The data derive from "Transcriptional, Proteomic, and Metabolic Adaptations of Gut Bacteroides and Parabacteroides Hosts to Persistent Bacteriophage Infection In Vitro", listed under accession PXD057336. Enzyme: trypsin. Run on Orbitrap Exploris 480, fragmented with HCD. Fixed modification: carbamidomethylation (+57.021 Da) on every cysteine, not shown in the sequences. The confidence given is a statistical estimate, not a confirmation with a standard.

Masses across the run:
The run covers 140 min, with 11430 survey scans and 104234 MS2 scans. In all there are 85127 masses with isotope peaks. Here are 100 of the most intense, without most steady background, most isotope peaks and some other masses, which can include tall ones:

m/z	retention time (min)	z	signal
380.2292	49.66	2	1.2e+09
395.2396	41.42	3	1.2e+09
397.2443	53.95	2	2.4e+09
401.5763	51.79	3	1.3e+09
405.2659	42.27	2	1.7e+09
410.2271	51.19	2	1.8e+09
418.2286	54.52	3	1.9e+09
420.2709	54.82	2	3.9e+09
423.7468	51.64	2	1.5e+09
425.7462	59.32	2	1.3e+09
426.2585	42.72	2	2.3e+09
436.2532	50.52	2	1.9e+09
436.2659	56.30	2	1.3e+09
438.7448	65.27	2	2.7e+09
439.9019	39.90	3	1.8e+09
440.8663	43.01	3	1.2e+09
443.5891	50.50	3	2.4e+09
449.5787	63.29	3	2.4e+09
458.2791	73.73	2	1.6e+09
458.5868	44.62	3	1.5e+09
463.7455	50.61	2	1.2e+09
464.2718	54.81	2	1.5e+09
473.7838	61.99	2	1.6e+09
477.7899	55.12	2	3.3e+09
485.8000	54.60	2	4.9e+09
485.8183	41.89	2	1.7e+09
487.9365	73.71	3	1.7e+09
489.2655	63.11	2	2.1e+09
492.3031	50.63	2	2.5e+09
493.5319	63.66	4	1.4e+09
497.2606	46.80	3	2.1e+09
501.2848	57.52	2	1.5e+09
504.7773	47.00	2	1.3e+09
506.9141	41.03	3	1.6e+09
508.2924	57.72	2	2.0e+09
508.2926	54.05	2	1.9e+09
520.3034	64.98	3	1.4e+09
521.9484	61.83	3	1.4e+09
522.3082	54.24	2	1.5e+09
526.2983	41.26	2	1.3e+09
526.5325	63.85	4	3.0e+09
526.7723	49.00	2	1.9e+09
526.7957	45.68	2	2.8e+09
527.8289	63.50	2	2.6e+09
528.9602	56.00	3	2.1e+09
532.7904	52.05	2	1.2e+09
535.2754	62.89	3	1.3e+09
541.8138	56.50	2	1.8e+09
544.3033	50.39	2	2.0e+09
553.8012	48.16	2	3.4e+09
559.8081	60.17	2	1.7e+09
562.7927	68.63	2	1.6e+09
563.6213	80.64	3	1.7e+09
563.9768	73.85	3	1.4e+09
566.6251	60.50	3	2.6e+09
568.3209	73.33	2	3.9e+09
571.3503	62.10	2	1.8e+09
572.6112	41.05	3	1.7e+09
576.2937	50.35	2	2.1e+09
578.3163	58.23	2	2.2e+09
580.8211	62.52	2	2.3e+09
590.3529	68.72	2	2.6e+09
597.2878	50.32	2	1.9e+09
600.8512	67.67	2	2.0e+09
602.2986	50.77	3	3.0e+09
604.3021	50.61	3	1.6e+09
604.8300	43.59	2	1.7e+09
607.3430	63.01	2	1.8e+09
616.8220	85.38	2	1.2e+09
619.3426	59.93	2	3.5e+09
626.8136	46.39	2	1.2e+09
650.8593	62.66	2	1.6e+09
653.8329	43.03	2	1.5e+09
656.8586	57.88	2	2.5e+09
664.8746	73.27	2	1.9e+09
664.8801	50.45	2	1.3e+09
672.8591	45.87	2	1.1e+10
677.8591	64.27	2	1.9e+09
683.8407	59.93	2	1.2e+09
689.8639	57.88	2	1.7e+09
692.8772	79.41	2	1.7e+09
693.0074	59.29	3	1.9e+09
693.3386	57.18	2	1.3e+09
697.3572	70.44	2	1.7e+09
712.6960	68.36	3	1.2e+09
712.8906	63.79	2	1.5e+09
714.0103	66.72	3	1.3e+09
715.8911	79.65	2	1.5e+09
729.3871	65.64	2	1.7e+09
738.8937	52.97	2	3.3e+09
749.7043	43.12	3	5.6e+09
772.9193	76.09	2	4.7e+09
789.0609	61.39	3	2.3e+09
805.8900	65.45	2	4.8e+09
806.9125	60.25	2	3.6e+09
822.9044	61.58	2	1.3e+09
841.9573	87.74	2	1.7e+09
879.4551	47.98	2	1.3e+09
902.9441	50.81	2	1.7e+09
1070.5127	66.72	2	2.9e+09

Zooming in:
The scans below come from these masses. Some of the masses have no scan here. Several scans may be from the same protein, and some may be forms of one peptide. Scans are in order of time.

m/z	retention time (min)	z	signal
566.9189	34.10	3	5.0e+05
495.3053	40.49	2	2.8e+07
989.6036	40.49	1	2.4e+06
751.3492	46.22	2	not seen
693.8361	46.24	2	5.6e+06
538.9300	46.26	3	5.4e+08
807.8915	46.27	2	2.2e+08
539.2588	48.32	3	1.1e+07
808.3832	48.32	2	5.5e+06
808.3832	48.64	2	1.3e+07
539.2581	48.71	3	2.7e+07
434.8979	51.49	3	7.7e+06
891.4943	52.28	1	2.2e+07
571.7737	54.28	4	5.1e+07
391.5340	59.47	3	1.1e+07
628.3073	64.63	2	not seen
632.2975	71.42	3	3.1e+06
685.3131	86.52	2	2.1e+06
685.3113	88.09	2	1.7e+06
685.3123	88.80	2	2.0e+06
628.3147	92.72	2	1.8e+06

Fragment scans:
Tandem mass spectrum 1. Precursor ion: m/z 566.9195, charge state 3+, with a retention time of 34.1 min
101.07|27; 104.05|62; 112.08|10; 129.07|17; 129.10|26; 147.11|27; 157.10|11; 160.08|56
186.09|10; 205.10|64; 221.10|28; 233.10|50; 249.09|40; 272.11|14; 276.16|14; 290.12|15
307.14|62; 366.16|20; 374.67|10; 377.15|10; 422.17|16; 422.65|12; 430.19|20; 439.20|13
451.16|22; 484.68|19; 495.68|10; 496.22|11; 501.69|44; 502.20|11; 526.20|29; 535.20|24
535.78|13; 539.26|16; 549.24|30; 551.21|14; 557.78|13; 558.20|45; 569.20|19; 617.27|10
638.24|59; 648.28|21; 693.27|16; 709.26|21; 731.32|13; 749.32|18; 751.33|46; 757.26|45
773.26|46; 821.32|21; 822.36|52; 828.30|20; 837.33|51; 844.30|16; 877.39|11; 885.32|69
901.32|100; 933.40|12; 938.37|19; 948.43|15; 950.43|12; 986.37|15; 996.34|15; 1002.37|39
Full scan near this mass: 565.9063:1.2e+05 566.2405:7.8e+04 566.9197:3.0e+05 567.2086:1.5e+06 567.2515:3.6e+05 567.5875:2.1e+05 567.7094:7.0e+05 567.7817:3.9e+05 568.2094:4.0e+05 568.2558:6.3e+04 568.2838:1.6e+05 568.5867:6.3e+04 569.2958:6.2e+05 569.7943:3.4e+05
Marked peaks:
- imm. Q, 101.07
- imm. M, 104.05
- y1-H2O, 129.10
- y1, 147.11
- a2, 221.10
- b2, 249.09
- y2, 276.16
- b6-H2O^2+, 366.16
- b7-H2O^2+, 430.19
- b7^2+, 439.20
- y4, 551.21
- y5, 638.24
- b5, 648.28
- b6-H2O, 731.32
- b6, 749.32
- y6, 751.33
- y7, 822.36
- b7, 877.39
- y8-NH3, 933.40
- b8, 948.43
- y8, 950.43
Proposed peptide: M(+15.99)TRNETQALSCDEK 99%
From: Ribosomal RNA small subunit methyltransferase A (rsmA, A0A412NRC1, Bacteroides intestinalis)
Further peaks fit a co-eluting peptide: MTGAGM(+15.99)M(+15.99)DCK/2 at m/z 567.21, with b2 233.10, b3 290.12, y2 307.14, y3 422.17, y4 569.20, y6 773.26, y7 844.30, y8 901.32, y9 1002.37

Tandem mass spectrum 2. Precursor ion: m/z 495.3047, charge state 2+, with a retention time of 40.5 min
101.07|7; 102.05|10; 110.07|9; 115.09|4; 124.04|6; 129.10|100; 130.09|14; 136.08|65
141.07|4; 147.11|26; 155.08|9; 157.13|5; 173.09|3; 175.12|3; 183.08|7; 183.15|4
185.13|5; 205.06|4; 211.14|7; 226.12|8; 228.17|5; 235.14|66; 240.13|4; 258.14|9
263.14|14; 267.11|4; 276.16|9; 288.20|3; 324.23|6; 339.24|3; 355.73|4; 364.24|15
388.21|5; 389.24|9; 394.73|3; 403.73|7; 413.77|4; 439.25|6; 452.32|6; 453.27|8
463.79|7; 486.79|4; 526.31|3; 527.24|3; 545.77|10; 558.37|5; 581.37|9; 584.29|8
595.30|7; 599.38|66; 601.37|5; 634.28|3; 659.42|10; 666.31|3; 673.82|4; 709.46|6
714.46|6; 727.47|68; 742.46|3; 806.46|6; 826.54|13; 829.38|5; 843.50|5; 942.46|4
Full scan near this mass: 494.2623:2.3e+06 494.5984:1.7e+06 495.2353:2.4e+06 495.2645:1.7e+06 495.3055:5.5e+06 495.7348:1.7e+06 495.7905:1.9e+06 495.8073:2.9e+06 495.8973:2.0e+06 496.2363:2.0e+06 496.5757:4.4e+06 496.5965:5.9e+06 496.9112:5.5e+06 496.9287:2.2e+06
Marked peaks:
- imm. E, 102.05
- y1-H2O, 129.10
- y1-NH3, 130.09
- imm. Y, 136.08
- y1, 147.11
- int. PI-CO, 183.15
- int. PI, 211.14
- int. VK, 228.17
- a2, 235.14
- y2-H2O, 258.14
- b2, 263.14
- y2, 276.16
- int. PII, 324.23
- y6-NH3^2+, 355.73
- y6^2+, 364.24
- y3, 389.24
- y7^2+, 413.77
- int. KPII, 452.32
- int. PIIE, 453.27
- parent-NH3^2+, 486.79
- y5-H2O, 581.37
- y5, 599.38
- b5, 601.37
- y6-H2O, 709.46
- b6, 714.46
- y6, 727.47
- y7, 826.54
- b7, 843.50
Proposed peptide: YVKPIIEK 99%
From: Creatininase family protein (DWW10_24110, A0A412XQX6, Bacteroides intestinalis)

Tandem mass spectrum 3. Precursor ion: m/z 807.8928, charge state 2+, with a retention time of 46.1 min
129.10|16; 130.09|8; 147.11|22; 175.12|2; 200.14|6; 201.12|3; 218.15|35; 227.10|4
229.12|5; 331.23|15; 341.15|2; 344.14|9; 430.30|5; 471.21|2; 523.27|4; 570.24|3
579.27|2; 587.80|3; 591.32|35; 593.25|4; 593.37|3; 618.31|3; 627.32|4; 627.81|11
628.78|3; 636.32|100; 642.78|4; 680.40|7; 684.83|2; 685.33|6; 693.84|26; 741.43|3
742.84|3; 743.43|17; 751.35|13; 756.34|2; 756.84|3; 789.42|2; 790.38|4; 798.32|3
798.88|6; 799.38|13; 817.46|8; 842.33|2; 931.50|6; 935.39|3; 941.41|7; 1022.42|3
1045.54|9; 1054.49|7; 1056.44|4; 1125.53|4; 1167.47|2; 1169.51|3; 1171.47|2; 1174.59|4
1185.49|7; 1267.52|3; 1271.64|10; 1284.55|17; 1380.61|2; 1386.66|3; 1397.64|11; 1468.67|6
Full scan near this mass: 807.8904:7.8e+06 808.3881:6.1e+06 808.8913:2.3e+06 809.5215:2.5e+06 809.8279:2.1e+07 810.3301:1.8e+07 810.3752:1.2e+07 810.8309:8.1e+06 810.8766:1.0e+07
Marked peaks:
- y1-H2O, 129.10
- y1-NH3, 130.09
- y1, 147.11
- y2-H2O, 200.14
- a2, 201.12
- y2, 218.15
- int. PE, 227.10
- b2, 229.12
- y3, 331.23
- int. PEN, 341.15
- b3, 344.14
- y4, 430.30
- y9^2+, 523.27
- b5, 570.24
- y10^2+, 587.80
- b10^2+, 593.25
- y5, 593.37
- y11-H2O^2+, 627.32
- y11-NH3^2+, 627.81
- y11^2+, 636.32
- b11^2+, 642.78
- y6, 680.40
- y12-H2O^2+, 684.83
- y12-NH3^2+, 685.33
- y12^2+, 693.84
- y13-NH3^2+, 742.84
- y13^2+, 751.35
- b7, 798.32
- parent-H2O^2+, 798.88
- parent-NH3^2+, 799.38
- y7, 817.46
- y8, 931.50
- b8, 935.39
- b9, 1022.42
- y9, 1045.54
- b10-H2O, 1167.47
- y10, 1174.59
- b10, 1185.49
- b11-NH3, 1267.52
- y11, 1271.64
- b11, 1284.55
- b12-NH3, 1380.61
- y12, 1386.66
- b12, 1397.64
- b13, 1468.67
Proposed peptide: IDDPENNHSYVIAK 99%
From: Branched-chain-amino-acid aminotransferase (DWX27_19135, A0AAQ0LKW1, Bacteroides intestinalis)

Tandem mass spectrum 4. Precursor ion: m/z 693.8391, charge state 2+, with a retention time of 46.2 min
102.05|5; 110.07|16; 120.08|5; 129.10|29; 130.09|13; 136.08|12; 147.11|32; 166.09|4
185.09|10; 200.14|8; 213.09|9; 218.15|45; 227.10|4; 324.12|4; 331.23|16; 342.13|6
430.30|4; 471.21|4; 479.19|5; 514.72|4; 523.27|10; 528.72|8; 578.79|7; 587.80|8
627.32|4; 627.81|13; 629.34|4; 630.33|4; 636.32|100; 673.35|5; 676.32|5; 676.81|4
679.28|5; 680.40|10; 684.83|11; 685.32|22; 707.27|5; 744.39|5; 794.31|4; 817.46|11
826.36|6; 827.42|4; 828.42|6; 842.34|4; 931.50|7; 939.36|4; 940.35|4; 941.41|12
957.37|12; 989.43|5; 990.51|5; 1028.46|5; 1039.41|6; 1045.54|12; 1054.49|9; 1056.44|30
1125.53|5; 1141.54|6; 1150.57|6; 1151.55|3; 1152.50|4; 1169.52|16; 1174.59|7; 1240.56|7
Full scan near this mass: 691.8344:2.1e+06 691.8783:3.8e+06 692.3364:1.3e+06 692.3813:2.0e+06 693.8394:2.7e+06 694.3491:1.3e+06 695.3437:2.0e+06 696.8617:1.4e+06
Against scan 3, the neutral mass is about 228.11 Da lighter. The two peak together, so the shorter may have broken off the longer in the ion source. Shared peaks include scan 3's y6, y7, y8, y9, y9^2+, y10, y10^2+ and y11^2+. Moved by the same mass, divided by the ion's charge: that scan's b5 to 342.13 (b3 here), b8 to 707.27 (b6 here), b9 to 794.31 (b7 here), b10 to 957.37 (b8 here), b10^2+ to 479.19 (b8^2+ here).
Marked peaks:
- imm. E, 102.05
- imm. H, 110.07
- y1-H2O, 129.10
- y1-NH3, 130.09
- imm. Y, 136.08
- y1, 147.11
- a2, 185.09
- y2-H2O, 200.14
- b2, 213.09
- y2, 218.15
- int. PE, 227.10
- b3-H2O, 324.12
- y3, 331.23
- b3, 342.13
- y4, 430.30
- b8^2+, 479.19
- y9^2+, 523.27
- b9^2+, 528.72
- y10-H2O^2+, 578.79
- y10^2+, 587.80
- y11-H2O^2+, 627.32
- y11-NH3^2+, 627.81
- y11^2+, 636.32
- a6, 679.28
- y6, 680.40
- parent-H2O^2+, 684.83
- parent-NH3^2+, 685.32
- b6, 707.27
- b7, 794.31
- y7, 817.46
- y8, 931.50
- b8-H2O, 939.36
- b8-NH3, 940.35
- b8, 957.37
- b9-NH3, 1039.41
- y9, 1045.54
- b9, 1056.44
- b10-NH3, 1152.50
- b10, 1169.52
- y10, 1174.59
- b11, 1240.56
Proposed peptide: DPENNHSYVIAK 99%
From: Branched-chain-amino-acid aminotransferase (DWX27_19135, A0AAQ0LKW1, Bacteroides intestinalis)

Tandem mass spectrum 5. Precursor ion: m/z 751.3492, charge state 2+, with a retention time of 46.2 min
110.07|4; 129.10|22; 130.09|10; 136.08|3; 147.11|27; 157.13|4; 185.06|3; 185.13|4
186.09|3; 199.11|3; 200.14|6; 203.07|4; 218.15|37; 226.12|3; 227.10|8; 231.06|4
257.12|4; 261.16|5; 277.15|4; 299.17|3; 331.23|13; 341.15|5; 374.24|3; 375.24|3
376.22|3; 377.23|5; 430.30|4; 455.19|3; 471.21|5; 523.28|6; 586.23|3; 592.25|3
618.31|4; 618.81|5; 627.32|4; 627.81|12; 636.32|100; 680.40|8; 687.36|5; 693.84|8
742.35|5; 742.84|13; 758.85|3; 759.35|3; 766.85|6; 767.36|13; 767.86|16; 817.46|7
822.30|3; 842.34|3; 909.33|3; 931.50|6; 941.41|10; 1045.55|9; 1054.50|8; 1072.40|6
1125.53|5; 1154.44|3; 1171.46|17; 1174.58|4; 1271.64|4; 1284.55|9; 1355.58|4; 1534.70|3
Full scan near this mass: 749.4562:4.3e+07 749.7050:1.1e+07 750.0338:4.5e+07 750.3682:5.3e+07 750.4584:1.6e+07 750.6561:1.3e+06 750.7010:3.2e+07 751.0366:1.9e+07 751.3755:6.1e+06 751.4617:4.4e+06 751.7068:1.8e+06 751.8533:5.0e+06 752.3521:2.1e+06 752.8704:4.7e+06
Compared with scan 3, the neutral mass is about 113.09 Da lighter. Shared peaks include that scan's y7, y8, y9, y9^2+, y10, y11, y11^2+ and y12^2+. Moved by the same mass: that scan's b3 to 231.06 (b2 here), b8 to 822.30 (b7 here), b9 to 909.33 (b8 here), b10 to 1072.40 (b9 here), b11 to 1171.46 (b10 here).
Marked peaks:
- imm. H, 110.07
- y1-H2O, 129.10
- y1-NH3, 130.09
- imm. Y, 136.08
- y1, 147.11
- int. IA-CO, 157.13
- int. IA, 185.13
- int. PE-CO, 199.11
- y2-H2O, 200.14
- a2, 203.07
- y2, 218.15
- int. PE, 227.10
- b2, 231.06
- y3, 331.23
- int. PEN, 341.15
- int. YVI, 376.22
- y4, 430.30
- int. PENN, 455.19
- y9^2+, 523.28
- b10^2+, 586.23
- int. PENNH, 592.25
- y11-H2O^2+, 627.32
- y11-NH3^2+, 627.81
- y11^2+, 636.32
- y6, 680.40
- y12^2+, 693.84
- parent-H2O^2+, 742.35
- parent-NH3^2+, 742.84
- y7, 817.46
- b7, 822.30
- b8, 909.33
- y8, 931.50
- y9, 1045.55
- b9, 1072.40
- b10-NH3, 1154.44
- b10, 1171.46
- y10, 1174.58
- y11, 1271.64
- b11, 1284.55
- b12, 1355.58
Proposed peptide: DDPENNHSYVIAK 99%
From: Branched-chain-amino-acid aminotransferase (DWX27_19135, A0AAQ0LKW1, Bacteroides intestinalis)

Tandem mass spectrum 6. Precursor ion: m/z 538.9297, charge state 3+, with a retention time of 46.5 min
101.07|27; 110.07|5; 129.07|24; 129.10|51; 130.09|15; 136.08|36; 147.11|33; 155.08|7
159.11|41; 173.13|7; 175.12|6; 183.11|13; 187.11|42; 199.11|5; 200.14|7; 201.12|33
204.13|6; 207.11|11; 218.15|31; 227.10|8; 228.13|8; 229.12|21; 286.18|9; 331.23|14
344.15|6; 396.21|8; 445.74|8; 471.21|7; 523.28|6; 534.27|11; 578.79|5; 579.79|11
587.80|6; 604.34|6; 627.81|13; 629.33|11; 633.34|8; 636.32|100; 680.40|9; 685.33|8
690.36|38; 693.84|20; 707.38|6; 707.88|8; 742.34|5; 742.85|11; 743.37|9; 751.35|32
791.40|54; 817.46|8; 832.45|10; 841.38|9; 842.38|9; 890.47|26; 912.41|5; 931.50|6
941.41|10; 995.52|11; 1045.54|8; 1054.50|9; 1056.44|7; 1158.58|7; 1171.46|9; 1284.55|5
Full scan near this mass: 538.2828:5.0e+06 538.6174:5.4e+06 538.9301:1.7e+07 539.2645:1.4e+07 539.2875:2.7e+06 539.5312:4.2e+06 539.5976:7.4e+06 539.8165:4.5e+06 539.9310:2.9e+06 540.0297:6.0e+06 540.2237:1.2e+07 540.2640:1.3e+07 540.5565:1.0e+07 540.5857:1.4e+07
Same neutral mass as scan 3, at another charge and at about the same time. Shared peaks include that scan's y7, y8, y9, y9^2+, y10^2+, y11^2+, y12^2+ and y13^2+.
Marked peaks:
- imm. H, 110.07
- y1-H2O, 129.10
- y1-NH3, 130.09
- imm. Y, 136.08
- y1, 147.11
- int. PE-CO, 199.11
- y2-H2O, 200.14
- a2, 201.12
- y2, 218.15
- int. PE, 227.10
- b2, 229.12
- y3, 331.23
- b3, 344.15
- y9^2+, 523.28
- y10-H2O^2+, 578.79
- y10^2+, 587.80
- y11-NH3^2+, 627.81
- y11^2+, 636.32
- y6, 680.40
- y12-NH3^2+, 685.33
- y12^2+, 693.84
- y13-H2O^2+, 742.34
- y13^2+, 751.35
- y7, 817.46
- y8, 931.50
- y9, 1045.54
- b11, 1284.55
Proposed peptide: IDDPENNHSYVIAK 99%
From: Branched-chain-amino-acid aminotransferase (DWX27_19135, A0AAQ0LKW1, Bacteroides intestinalis)

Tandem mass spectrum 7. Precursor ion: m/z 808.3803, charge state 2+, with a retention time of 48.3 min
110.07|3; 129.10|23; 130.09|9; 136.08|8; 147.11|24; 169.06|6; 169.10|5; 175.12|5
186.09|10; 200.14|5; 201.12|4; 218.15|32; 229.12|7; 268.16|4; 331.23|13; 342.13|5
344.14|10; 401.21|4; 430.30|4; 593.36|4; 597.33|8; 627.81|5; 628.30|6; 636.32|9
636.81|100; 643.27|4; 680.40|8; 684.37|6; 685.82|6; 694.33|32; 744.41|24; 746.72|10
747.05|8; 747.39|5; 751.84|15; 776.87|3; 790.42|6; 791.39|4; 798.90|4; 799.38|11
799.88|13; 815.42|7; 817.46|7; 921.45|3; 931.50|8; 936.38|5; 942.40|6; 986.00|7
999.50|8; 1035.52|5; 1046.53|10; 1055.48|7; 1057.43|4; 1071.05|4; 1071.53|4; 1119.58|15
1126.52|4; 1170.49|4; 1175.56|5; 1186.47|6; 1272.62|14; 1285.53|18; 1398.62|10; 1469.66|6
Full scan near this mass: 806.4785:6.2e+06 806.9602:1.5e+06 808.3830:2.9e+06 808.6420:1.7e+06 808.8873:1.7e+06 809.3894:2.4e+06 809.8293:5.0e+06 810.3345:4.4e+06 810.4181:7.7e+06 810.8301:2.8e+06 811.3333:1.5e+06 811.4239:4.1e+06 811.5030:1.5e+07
Relative to scan 3, the neutral mass is about 0.98 Da heavier. The peaks in common include scan 3's y1, y2, y3, y4, y5, y6, y7 and y8. Shifted by that mass, divided by the ion's charge: scan 3's b8 to 936.38, b10 to 1186.47, b11 to 1285.53, b11^2+ to 643.27, b12 to 1398.62.
Marked peaks:
- imm. H, 110.07
- y1-H2O, 129.10
- y1-NH3, 130.09
- imm. Y, 136.08
- y1, 147.11
- y2-H2O, 200.14
- a2, 201.12
- y2, 218.15
- b2, 229.12
- y3, 331.23
- int. DPE, 342.13
- b3, 344.14
- y4, 430.30
- y5, 593.36
- y11-H2O^2+, 627.81
- y11-NH3^2+, 628.30
- y11^2+, 636.81
- b11^2+, 643.27
- y6, 680.40
- y12-NH3^2+, 685.82
- y12^2+, 694.33
- y13^2+, 751.84
- parent-H2O^2+, 799.38
- parent-NH3^2+, 799.88
- y7, 817.46
- y8, 931.50
- b8, 936.38
- y9, 1046.53
- y10, 1175.56
- b10, 1186.47
- y11, 1272.62
- b11, 1285.53
- b12, 1398.62
- b13, 1469.66
Proposed peptide: IDDPEN(+0.98)NHSYVIAK 95%
From: Branched-chain-amino-acid aminotransferase (DWX27_19135, A0AAQ0LKW1, Bacteroides intestinalis)

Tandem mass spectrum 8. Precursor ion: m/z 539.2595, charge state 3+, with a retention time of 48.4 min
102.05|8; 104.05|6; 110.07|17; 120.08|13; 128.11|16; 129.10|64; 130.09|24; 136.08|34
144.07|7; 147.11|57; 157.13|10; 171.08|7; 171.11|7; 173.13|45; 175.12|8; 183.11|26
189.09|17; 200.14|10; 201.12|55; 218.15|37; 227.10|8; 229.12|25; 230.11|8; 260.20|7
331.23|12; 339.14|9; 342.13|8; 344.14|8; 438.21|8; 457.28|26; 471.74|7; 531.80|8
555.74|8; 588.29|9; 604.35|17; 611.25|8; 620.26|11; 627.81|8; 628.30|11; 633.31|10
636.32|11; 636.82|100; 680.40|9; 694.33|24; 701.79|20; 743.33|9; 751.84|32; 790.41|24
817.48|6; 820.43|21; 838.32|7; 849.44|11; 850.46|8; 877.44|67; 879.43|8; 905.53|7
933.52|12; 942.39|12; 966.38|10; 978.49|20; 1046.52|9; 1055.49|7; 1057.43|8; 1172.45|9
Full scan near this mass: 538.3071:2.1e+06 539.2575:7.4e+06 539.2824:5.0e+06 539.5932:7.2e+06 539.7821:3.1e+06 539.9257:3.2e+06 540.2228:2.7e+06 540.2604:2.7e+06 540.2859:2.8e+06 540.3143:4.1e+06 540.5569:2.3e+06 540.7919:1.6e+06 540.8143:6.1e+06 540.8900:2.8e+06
The same neutral mass as scan 7, in a different charge state and at about the same time. The peaks in common include scan 7's y1, y2, y3, y6, y9, y11^2+, y12^2+ and y13^2+.
Marked peaks:
- imm. E, 102.05
- imm. H, 110.07
- y1-H2O, 129.10
- y1-NH3, 130.09
- imm. Y, 136.08
- y1, 147.11
- y2-H2O, 200.14
- a2, 201.12
- y2, 218.15
- int. PE, 227.10
- b2, 229.12
- y3, 331.23
- int. NHS, 339.14
- int. DPE, 342.13
- b3, 344.14
- y10^2+, 588.29
- y11-H2O^2+, 627.81
- y11-NH3^2+, 628.30
- y11^2+, 636.82
- y6, 680.40
- y12^2+, 694.33
- y13-NH3^2+, 743.33
- y13^2+, 751.84
- y9, 1046.52
Proposed peptide: IDDPEN(+0.98)NHSYVIAK 50%; or IDDPENN(+0.98)HSYVIAK 45%
The doubt is over which residue is modified.
From: Branched-chain-amino-acid aminotransferase (DWX27_19135, A0AAQ0LKW1, Bacteroides intestinalis)

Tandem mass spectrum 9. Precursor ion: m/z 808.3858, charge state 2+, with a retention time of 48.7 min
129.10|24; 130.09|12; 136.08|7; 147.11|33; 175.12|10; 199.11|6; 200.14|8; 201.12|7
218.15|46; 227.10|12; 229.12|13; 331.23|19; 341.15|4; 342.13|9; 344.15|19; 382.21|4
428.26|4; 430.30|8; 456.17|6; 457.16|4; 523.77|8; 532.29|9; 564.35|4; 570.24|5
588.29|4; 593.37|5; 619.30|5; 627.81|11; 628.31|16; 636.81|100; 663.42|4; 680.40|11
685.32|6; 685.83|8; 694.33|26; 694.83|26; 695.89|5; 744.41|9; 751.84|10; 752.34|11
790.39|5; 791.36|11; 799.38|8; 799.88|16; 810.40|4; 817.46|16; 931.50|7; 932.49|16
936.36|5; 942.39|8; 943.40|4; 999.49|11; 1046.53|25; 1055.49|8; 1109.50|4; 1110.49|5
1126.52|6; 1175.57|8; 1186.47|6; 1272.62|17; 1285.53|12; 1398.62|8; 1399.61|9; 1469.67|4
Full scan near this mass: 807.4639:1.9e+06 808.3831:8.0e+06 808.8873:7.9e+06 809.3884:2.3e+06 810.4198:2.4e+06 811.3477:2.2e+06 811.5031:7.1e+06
Same precursor as scan 7 and at about the same time. The peaks in common include that scan's y7, y8, y9, y10, y11, y11^2+, y12^2+ and y13^2+.
Marked peaks:
- y1-H2O, 129.10
- y1-NH3, 130.09
- imm. Y, 136.08
- y1, 147.11
- int. PE-CO, 199.11
- y2-H2O, 200.14
- a2, 201.12
- y2, 218.15
- int. PE, 227.10
- b2, 229.12
- y3, 331.23
- int. DPE, 342.13
- b3, 344.15
- y4, 430.30
- int. PEN(+0.98)N, 456.17
- y9^2+, 523.77
- b5, 570.24
- y10^2+, 588.29
- y5, 593.37
- y11-H2O^2+, 627.81
- y11-NH3^2+, 628.31
- y11^2+, 636.81
- y6, 680.40
- y12-H2O^2+, 685.32
- y12-H2O^2+ isotope, 685.83
- y12^2+, 694.33
- y12^2+ isotope, 694.83
- y13^2+, 751.84
- y13^2+ isotope, 752.34
- parent-H2O^2+, 799.38
- parent-NH3^2+, 799.88
- y7, 817.46
- y8, 931.50
- b8, 936.36
- y9, 1046.53
- y10, 1175.57
- b10, 1186.47
- y11, 1272.62
- b11, 1285.53
- b12, 1398.62
Proposed peptide: IDDPEN(+0.98)NHSYVIAK 55%; or IDDPENN(+0.98)HSYVIAK 40%
The doubt is over which residue is modified.
From: Branched-chain-amino-acid aminotransferase (DWX27_19135, A0AAQ0LKW1, Bacteroides intestinalis)

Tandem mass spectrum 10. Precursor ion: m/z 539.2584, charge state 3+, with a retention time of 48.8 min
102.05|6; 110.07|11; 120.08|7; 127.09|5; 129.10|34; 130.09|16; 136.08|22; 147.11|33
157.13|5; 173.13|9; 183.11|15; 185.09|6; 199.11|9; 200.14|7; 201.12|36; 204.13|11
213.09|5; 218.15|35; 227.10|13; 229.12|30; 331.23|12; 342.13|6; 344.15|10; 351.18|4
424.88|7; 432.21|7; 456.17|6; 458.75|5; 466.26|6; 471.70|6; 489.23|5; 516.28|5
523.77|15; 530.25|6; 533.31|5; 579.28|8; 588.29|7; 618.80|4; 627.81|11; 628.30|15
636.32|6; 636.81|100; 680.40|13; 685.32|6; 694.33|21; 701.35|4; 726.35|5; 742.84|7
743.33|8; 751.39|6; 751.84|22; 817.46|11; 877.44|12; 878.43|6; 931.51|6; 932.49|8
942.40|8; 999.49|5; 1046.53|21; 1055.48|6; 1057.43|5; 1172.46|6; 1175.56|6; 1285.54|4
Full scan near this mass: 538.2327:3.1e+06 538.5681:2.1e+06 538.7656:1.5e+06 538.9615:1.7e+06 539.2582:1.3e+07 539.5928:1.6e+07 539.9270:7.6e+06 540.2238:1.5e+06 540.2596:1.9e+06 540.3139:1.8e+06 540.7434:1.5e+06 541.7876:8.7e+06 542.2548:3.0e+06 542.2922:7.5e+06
Same neutral mass as scan 7, in a different charge state and at about the same time. Shared peaks include that scan's y6, y7, y8, y9, y10, y11^2+, y12^2+ and y13^2+.
Marked peaks:
- imm. E, 102.05
- imm. H, 110.07
- y1-H2O, 129.10
- y1-NH3, 130.09
- imm. Y, 136.08
- y1, 147.11
- int. DP-CO, 185.09
- int. PE-CO, 199.11
- y2-H2O, 200.14
- a2, 201.12
- int. DP, 213.09
- y2, 218.15
- int. PE, 227.10
- b2, 229.12
- y3, 331.23
- int. DPE, 342.13
- b3, 344.15
- y11^3+, 424.88
- int. PEN(+0.98)N, 456.17
- y8^2+, 466.26
- y9^2+, 523.77
- y10-H2O^2+, 579.28
- y10^2+, 588.29
- y11-H2O^2+, 627.81
- y11-NH3^2+, 628.30
- y11^2+, 636.81
- y6, 680.40
- y12-H2O^2+, 685.32
- y12^2+, 694.33
- y13-H2O^2+, 742.84
- y13-NH3^2+, 743.33
- y13^2+, 751.84
- y7, 817.46
- y8, 931.51
- y9, 1046.53
- y10, 1175.56
- b11, 1285.54
Proposed peptide: IDDPEN(+0.98)NHSYVIAK 75%; or IDDPENN(+0.98)HSYVIAK 25%
The doubt is over which residue is modified.
From: Branched-chain-amino-acid aminotransferase (DWX27_19135, A0AAQ0LKW1, Bacteroides intestinalis)

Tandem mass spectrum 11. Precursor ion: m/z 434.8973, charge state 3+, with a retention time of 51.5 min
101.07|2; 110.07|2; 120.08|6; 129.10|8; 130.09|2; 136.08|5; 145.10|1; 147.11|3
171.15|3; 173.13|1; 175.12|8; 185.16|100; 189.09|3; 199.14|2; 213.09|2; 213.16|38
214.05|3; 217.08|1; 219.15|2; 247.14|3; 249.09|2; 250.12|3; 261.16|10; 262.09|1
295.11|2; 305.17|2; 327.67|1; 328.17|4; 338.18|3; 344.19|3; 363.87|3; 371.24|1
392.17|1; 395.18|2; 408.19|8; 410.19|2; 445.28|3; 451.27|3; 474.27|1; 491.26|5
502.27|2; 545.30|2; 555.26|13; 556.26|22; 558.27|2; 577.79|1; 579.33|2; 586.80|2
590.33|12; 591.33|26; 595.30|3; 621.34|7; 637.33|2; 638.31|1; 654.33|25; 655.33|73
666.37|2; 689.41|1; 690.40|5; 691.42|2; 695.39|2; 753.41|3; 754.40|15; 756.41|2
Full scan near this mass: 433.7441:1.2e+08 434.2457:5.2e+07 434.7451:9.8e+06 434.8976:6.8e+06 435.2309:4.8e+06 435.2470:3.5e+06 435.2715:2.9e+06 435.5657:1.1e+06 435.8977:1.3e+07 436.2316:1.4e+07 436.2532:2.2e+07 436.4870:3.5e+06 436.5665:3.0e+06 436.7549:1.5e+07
Marked peaks:
- imm. Q, 101.07
- imm. H, 110.07
- imm. Y, 136.08
- y1, 175.12
- y2, 338.18
- y3, 451.27
- y8^2+, 502.27
- y9-NH3^2+, 558.27
- y4, 579.33
- y10^2+, 595.30
- b6, 637.33
- y5, 666.37
Proposed peptide: LGEHSLSQLYR 90%
From: Lipoprotein (BILFYP9_02670, A0A6N2VLD6, Bacteroides intestinalis)

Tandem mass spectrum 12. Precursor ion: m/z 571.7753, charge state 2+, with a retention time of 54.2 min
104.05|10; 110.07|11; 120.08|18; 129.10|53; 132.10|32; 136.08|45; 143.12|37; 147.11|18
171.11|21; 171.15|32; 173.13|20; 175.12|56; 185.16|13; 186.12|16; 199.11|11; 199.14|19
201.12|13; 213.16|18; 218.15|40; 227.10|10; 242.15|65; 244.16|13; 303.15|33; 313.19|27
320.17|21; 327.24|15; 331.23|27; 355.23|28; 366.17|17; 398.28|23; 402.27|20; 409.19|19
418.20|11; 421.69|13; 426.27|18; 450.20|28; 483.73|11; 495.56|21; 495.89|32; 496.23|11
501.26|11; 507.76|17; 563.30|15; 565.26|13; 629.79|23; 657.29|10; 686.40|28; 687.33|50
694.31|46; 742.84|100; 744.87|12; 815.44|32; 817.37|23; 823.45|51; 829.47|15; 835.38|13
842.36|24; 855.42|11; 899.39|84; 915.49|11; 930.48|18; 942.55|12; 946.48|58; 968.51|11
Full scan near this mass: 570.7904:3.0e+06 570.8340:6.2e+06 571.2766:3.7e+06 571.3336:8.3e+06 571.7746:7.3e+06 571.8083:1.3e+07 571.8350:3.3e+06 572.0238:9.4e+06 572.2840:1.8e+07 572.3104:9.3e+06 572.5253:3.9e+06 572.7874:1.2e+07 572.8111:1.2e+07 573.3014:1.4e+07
Marked peaks: -
Proposed peptide: no reliable match

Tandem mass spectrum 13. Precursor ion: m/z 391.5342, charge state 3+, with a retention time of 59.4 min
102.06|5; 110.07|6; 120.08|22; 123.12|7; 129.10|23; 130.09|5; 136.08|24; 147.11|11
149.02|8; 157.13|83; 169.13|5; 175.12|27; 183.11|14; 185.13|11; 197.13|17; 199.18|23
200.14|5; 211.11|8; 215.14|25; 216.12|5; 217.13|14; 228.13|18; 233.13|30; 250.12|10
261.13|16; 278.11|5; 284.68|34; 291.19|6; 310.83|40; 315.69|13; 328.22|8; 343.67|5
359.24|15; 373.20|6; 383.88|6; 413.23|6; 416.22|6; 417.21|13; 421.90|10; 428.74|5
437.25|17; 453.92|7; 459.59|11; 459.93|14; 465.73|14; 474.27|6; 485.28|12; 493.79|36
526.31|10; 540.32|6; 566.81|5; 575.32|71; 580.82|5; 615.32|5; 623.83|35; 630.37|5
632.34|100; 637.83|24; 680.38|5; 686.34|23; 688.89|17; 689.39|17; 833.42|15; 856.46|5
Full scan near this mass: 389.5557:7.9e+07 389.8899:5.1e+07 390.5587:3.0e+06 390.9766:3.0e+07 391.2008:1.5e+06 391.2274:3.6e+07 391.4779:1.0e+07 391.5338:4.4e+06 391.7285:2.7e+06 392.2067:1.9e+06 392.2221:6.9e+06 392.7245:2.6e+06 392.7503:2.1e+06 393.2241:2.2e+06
Marked peaks:
- a1, 102.06
- imm. H, 110.07
- imm. F, 120.08
- y1, 175.12
- a2, 215.14
- y7^3+, 310.83
- y5^2+, 343.67
- y3, 413.23
- y6^2+, 417.21
- y7^2+, 465.73
- y4, 526.31
- y5, 686.34
- y6, 833.42
Proposed peptide: ELPFCIHTR 99%
From: Creatininase family protein (DWW10_24110, A0A412XQX6, Bacteroides intestinalis)

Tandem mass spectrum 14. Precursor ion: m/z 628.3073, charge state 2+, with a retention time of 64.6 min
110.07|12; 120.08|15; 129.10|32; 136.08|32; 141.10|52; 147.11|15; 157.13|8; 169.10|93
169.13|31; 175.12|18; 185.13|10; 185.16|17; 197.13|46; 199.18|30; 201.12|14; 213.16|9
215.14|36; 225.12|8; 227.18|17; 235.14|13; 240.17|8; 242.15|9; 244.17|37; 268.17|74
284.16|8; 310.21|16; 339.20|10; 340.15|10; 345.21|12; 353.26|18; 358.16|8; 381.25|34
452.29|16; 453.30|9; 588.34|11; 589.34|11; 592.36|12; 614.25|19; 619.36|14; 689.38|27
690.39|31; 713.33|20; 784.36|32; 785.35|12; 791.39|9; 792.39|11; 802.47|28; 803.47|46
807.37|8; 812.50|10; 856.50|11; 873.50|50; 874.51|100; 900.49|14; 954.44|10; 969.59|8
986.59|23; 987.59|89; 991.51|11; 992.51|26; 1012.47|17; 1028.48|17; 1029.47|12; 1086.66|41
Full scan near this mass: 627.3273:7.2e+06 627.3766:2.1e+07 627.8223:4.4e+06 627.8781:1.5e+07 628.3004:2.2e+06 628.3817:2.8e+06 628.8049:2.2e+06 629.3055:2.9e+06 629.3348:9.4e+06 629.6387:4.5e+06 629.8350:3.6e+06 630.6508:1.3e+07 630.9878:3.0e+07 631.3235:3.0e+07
Marked peaks:
- y1-H2O, 129.10
- imm. Y, 136.08
- y1, 147.11
- a2, 215.14
- b2-H2O, 225.12
- b3-H2O, 340.15
- b3, 358.16
- y5, 614.25
- y6, 713.33
- y7, 784.36
- y9, 1012.47
Proposed peptide: EIDLAVSCYGK isolated at M+1 90%
From: Creatininase family protein (DWW10_24110, A0A412XQX6, Bacteroides intestinalis)

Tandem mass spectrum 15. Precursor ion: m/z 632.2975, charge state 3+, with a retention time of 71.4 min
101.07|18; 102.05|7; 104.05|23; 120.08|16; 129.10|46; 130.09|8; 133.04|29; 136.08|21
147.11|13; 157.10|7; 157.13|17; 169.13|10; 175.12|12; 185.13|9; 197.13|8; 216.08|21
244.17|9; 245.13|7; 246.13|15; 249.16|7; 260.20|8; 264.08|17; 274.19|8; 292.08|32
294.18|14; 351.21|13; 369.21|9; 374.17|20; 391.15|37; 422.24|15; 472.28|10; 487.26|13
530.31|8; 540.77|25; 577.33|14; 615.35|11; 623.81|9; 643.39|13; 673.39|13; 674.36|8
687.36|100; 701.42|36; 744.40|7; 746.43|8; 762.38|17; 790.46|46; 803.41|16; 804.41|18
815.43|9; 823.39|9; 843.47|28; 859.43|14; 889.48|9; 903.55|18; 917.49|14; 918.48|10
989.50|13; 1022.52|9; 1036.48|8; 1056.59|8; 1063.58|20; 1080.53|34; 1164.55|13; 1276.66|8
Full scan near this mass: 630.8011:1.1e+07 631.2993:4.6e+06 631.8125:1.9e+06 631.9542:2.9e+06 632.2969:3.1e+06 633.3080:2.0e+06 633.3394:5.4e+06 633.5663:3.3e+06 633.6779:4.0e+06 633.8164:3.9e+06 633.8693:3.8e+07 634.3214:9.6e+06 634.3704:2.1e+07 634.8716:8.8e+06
Marked peaks:
- imm. Q, 101.07
- imm. M, 104.05
- imm. F, 120.08
- a1, 133.04
- y1, 175.12
- a2, 264.08
- b2, 292.08
- int. PPV, 294.18
- b3, 391.15
- y10^2+, 540.77
- y13^2+, 687.36
- y10, 1080.53
- y12, 1276.66
Proposed peptide: CMVMPPVPFGAHNPGQR 90%
From: Creatininase family protein (DWW10_24110, A0A412XQX6, Bacteroides intestinalis)

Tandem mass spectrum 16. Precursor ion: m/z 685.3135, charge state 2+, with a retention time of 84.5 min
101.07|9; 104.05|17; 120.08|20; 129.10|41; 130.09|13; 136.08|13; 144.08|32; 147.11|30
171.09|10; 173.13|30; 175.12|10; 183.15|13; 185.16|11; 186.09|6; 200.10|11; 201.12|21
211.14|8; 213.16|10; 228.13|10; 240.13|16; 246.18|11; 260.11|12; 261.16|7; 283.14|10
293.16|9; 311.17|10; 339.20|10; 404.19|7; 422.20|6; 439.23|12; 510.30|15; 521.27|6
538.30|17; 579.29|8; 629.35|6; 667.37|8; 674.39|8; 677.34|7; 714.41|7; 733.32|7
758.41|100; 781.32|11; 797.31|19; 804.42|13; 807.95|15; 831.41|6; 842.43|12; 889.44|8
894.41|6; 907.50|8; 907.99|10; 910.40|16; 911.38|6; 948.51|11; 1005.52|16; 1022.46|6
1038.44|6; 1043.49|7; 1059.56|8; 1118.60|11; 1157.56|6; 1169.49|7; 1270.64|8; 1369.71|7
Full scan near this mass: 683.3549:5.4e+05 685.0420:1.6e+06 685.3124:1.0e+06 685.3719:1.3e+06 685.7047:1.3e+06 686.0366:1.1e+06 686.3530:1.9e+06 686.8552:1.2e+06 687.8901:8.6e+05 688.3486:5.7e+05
Marked peaks:
- imm. Q, 101.07
- imm. M, 104.05
- y1-H2O, 129.10
- y1-NH3, 130.09
- y1, 147.11
- a2, 173.13
- b2, 201.12
- y7, 797.31
- y8, 910.40
- y9, 1038.44
- y10, 1169.49
Proposed peptide: SLMQLAEDM(+15.99)GMK 50%; or SLMQLAEDMGM(+15.99)K 35%
The doubt is over which residue is modified.
From: Branched-chain-amino-acid aminotransferase (DWX27_19135, A0AAQ0LKW1, Bacteroides intestinalis)

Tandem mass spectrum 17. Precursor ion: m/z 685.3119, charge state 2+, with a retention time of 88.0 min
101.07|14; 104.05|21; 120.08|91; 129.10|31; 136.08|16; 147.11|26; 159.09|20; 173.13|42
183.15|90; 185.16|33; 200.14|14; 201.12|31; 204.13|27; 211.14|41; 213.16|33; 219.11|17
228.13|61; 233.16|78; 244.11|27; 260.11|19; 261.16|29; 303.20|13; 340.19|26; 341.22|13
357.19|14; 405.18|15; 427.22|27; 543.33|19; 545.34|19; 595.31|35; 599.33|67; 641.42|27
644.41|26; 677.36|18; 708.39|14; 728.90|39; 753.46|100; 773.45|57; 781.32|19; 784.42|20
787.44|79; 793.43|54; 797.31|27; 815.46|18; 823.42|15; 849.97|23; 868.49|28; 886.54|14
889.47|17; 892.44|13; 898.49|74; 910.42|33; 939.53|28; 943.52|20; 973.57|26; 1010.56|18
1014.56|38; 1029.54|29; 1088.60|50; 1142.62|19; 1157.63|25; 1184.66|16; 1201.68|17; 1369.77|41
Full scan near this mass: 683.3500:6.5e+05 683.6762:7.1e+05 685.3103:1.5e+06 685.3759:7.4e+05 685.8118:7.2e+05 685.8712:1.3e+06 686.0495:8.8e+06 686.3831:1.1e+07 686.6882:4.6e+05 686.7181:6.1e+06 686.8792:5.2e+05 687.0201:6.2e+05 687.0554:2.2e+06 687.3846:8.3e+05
Marked peaks:
- imm. Q, 101.07
- imm. M, 104.05
- y1-H2O, 129.10
- y1, 147.11
- a2, 173.13
- b2, 201.12
- y7, 797.31
- y8, 910.42
Proposed peptide: SLMQLAEDM(+15.99)GMK 35%; or SLMQLAEDMGM(+15.99)K 25%; or SLM(+15.99)QLAEDMGMK 25%
The doubt is over which residue is modified.
From: Branched-chain-amino-acid aminotransferase (DWX27_19135, A0AAQ0LKW1, Bacteroides intestinalis)
Further peaks fit a co-eluting peptide: IFPIESPAIDSIEVNKVGK/3 at m/z 686.05, with y2 204.13, b2 261.16, y3 303.20, y5 545.34, y6 644.41, y7 773.45, y8 886.54, y9 973.57, y10 1088.60, y11 1201.68, y13 1369.77

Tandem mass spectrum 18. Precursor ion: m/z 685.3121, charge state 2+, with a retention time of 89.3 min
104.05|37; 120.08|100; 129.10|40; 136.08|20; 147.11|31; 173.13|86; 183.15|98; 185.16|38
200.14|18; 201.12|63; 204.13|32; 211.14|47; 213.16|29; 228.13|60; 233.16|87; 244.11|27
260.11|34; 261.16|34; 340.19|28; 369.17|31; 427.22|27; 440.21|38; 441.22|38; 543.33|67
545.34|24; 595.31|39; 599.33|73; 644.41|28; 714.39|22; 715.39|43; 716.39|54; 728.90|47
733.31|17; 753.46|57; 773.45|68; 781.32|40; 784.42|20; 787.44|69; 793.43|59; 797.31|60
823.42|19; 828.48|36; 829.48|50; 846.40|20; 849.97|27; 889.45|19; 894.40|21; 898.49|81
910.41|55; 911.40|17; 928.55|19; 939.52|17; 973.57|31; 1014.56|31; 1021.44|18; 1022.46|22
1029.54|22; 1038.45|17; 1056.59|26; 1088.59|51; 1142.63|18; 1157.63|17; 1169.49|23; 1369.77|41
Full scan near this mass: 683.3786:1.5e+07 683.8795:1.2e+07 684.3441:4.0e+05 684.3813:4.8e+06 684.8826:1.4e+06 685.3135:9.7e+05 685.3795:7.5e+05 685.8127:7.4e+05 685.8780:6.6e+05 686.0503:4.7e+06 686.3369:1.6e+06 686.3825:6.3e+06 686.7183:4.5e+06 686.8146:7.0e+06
Marked peaks:
- imm. M, 104.05
- y1-H2O, 129.10
- y1, 147.11
- a2, 173.13
- b2, 201.12
- y7-CH4SO, 733.31
- y7, 797.31
- y8-CH4SO, 846.40
- y8, 910.41
- y9-NH3, 1021.44
- y9, 1038.45
- y10, 1169.49
Proposed peptide: SLMQLAEDM(+15.99)GMK 50%; or SLMQLAEDMGM(+15.99)K 40%
The doubt is over which residue is modified.
From: Branched-chain-amino-acid aminotransferase (DWX27_19135, A0AAQ0LKW1, Bacteroides intestinalis)
Further peaks fit a co-eluting peptide: IFPIESPAIDSIEVNKVGK/3 at m/z 686.05, with y2 204.13, b2 261.16, y5 545.34, y6 644.41, y7 773.45, b7 784.42, y9 973.57, y10 1088.59, y13 1369.77

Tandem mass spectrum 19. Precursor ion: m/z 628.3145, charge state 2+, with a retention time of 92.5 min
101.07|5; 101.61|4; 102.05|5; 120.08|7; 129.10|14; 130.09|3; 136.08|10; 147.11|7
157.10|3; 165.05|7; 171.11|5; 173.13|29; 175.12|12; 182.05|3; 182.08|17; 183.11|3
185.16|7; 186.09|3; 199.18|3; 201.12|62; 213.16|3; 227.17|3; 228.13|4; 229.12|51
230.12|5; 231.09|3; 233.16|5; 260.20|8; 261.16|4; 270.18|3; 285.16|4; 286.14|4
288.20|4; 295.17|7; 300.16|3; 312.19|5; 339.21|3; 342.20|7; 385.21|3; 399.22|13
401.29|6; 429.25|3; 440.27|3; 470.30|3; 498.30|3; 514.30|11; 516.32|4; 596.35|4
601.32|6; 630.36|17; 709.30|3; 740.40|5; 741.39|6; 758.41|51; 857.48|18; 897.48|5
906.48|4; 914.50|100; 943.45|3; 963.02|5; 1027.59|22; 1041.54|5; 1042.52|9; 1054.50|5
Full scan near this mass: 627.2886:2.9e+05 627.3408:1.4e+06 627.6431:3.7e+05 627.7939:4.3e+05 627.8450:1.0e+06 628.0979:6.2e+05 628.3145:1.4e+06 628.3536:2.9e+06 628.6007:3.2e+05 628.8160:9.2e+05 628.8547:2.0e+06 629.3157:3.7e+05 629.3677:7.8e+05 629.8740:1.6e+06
Marked peaks:
- imm. Q, 101.07
- imm. E, 102.05
- imm. F, 120.08
- imm. Y, 136.08
- y1, 182.08
- a2, 233.16
- b2, 261.16
- y2, 295.17
- b9-H2O, 943.45
Proposed peptide: LFTEVGQGELY 90%
From: Creatininase family protein (DWW10_24110, A0A412XQX6, Bacteroides intestinalis)
Further peaks fit a co-eluting peptide: DLLGVQNDLLR/2 at m/z 628.35, with y1 175.12, b2 229.12, y2 288.20, b3 342.20, b4 399.22, y3 401.29, y5 630.36, y6 758.41, y7 857.48, y8 914.50, y9 1027.59

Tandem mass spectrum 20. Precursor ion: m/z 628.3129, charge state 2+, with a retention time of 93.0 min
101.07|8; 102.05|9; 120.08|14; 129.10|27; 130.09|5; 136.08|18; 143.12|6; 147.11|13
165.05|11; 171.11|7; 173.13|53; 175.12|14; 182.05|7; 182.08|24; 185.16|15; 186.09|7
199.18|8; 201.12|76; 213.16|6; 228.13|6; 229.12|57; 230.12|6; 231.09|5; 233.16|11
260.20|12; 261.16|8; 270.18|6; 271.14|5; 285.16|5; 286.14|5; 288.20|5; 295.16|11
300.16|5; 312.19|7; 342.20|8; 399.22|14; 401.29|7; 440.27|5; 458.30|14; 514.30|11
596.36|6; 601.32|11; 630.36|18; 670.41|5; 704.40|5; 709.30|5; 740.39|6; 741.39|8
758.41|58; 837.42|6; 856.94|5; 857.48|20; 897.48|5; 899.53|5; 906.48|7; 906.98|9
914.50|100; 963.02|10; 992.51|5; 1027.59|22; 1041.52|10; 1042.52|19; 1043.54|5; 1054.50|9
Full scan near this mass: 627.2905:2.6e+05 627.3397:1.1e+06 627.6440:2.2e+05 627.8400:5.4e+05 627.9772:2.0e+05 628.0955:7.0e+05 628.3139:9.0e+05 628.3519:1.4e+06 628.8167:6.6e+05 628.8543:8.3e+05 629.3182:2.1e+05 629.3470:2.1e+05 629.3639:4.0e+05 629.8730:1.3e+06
The same precursor as scan 19 and at about the same time. Recurring here: scan 19's b2, y1 and y2.
Marked peaks:
- imm. Q, 101.07
- imm. E, 102.05
- imm. F, 120.08
- imm. Y, 136.08
- y1, 182.08
- a2, 233.16
- b2, 261.16
- y2, 295.16
Proposed peptide: LFTEVGQGELY 90%
From: Creatininase family protein (DWW10_24110, A0A412XQX6, Bacteroides intestinalis)
Further peaks fit a co-eluting peptide: DLLGVQNDLLR/2 at m/z 628.35, with y1 175.12, b2 229.12, y2 288.20, b3 342.20, b4 399.22, y3 401.29, y5 630.36, b7 740.39, y6 758.41, y7 857.48, y8 914.50, y9 1027.59

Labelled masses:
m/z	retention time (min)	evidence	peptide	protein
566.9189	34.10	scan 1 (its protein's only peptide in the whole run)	M(+15.99)TRNETQALSCDEK	rsmA (rests on one peptide)
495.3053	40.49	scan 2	YVKPIIEK	Creatininase family protein (A0A412XQX6)
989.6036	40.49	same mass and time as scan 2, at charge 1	YVKPIIEK	Creatininase family protein (A0A412XQX6)
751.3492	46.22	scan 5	DDPENNHSYVIAK	Branched-chain-amino-acid aminotransferase (A0AAQ0LKW1)
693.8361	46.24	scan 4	DPENNHSYVIAK	Branched-chain-amino-acid aminotransferase (A0AAQ0LKW1)
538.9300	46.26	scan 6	IDDPENNHSYVIAK	Branched-chain-amino-acid aminotransferase (A0AAQ0LKW1)
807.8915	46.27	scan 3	IDDPENNHSYVIAK	Branched-chain-amino-acid aminotransferase (A0AAQ0LKW1)
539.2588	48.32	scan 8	IDDPEN(+0.98)NHSYVIAK (site uncertain)	Branched-chain-amino-acid aminotransferase (A0AAQ0LKW1)
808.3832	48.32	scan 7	IDDPEN(+0.98)NHSYVIAK	Branched-chain-amino-acid aminotransferase (A0AAQ0LKW1)
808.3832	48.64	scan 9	IDDPEN(+0.98)NHSYVIAK (site uncertain)	Branched-chain-amino-acid aminotransferase (A0AAQ0LKW1)
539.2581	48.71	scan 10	IDDPEN(+0.98)NHSYVIAK (site uncertain)	Branched-chain-amino-acid aminotransferase (A0AAQ0LKW1)
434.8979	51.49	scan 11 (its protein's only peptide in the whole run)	LGEHSLSQLYR	Lipoprotein (A0A6N2VLD6) (rests on one peptide)
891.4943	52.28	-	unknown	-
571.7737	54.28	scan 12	unknown	-
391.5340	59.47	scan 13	ELPFCIHTR	Creatininase family protein (A0A412XQX6)
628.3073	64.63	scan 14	EIDLAVSCYGK isolated at M+1	Creatininase family protein (A0A412XQX6)
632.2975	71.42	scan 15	CMVMPPVPFGAHNPGQR	Creatininase family protein (A0A412XQX6)
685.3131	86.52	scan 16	SLMQLAEDM(+15.99)GMK (site uncertain)	Branched-chain-amino-acid aminotransferase (A0AAQ0LKW1)
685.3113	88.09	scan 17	SLMQLAEDM(+15.99)GMK (site uncertain)	Branched-chain-amino-acid aminotransferase (A0AAQ0LKW1)
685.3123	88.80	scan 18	SLMQLAEDM(+15.99)GMK (site uncertain)	Branched-chain-amino-acid aminotransferase (A0AAQ0LKW1)
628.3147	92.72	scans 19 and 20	LFTEVGQGELY	Creatininase family protein (A0A412XQX6)

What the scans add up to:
- Scans 2, 13, 14, 15, 19 and 20: 5 peptides of Creatininase family protein (DWW10_24110, A0A412XQX6, Bacteroides intestinalis). These scans cover residues 5-15, 66-91, 232-239 and 243-253 of its 253 residues.
- Scans 3, 4, 5, 6, 7, 8, 9, 10, 16, 17 and 18: 4 peptides of Branched-chain-amino-acid aminotransferase (DWX27_19135, A0AAQ0LKW1, Bacteroides intestinalis). These scans cover residues 249-260 and 292-305 of its 339 residues.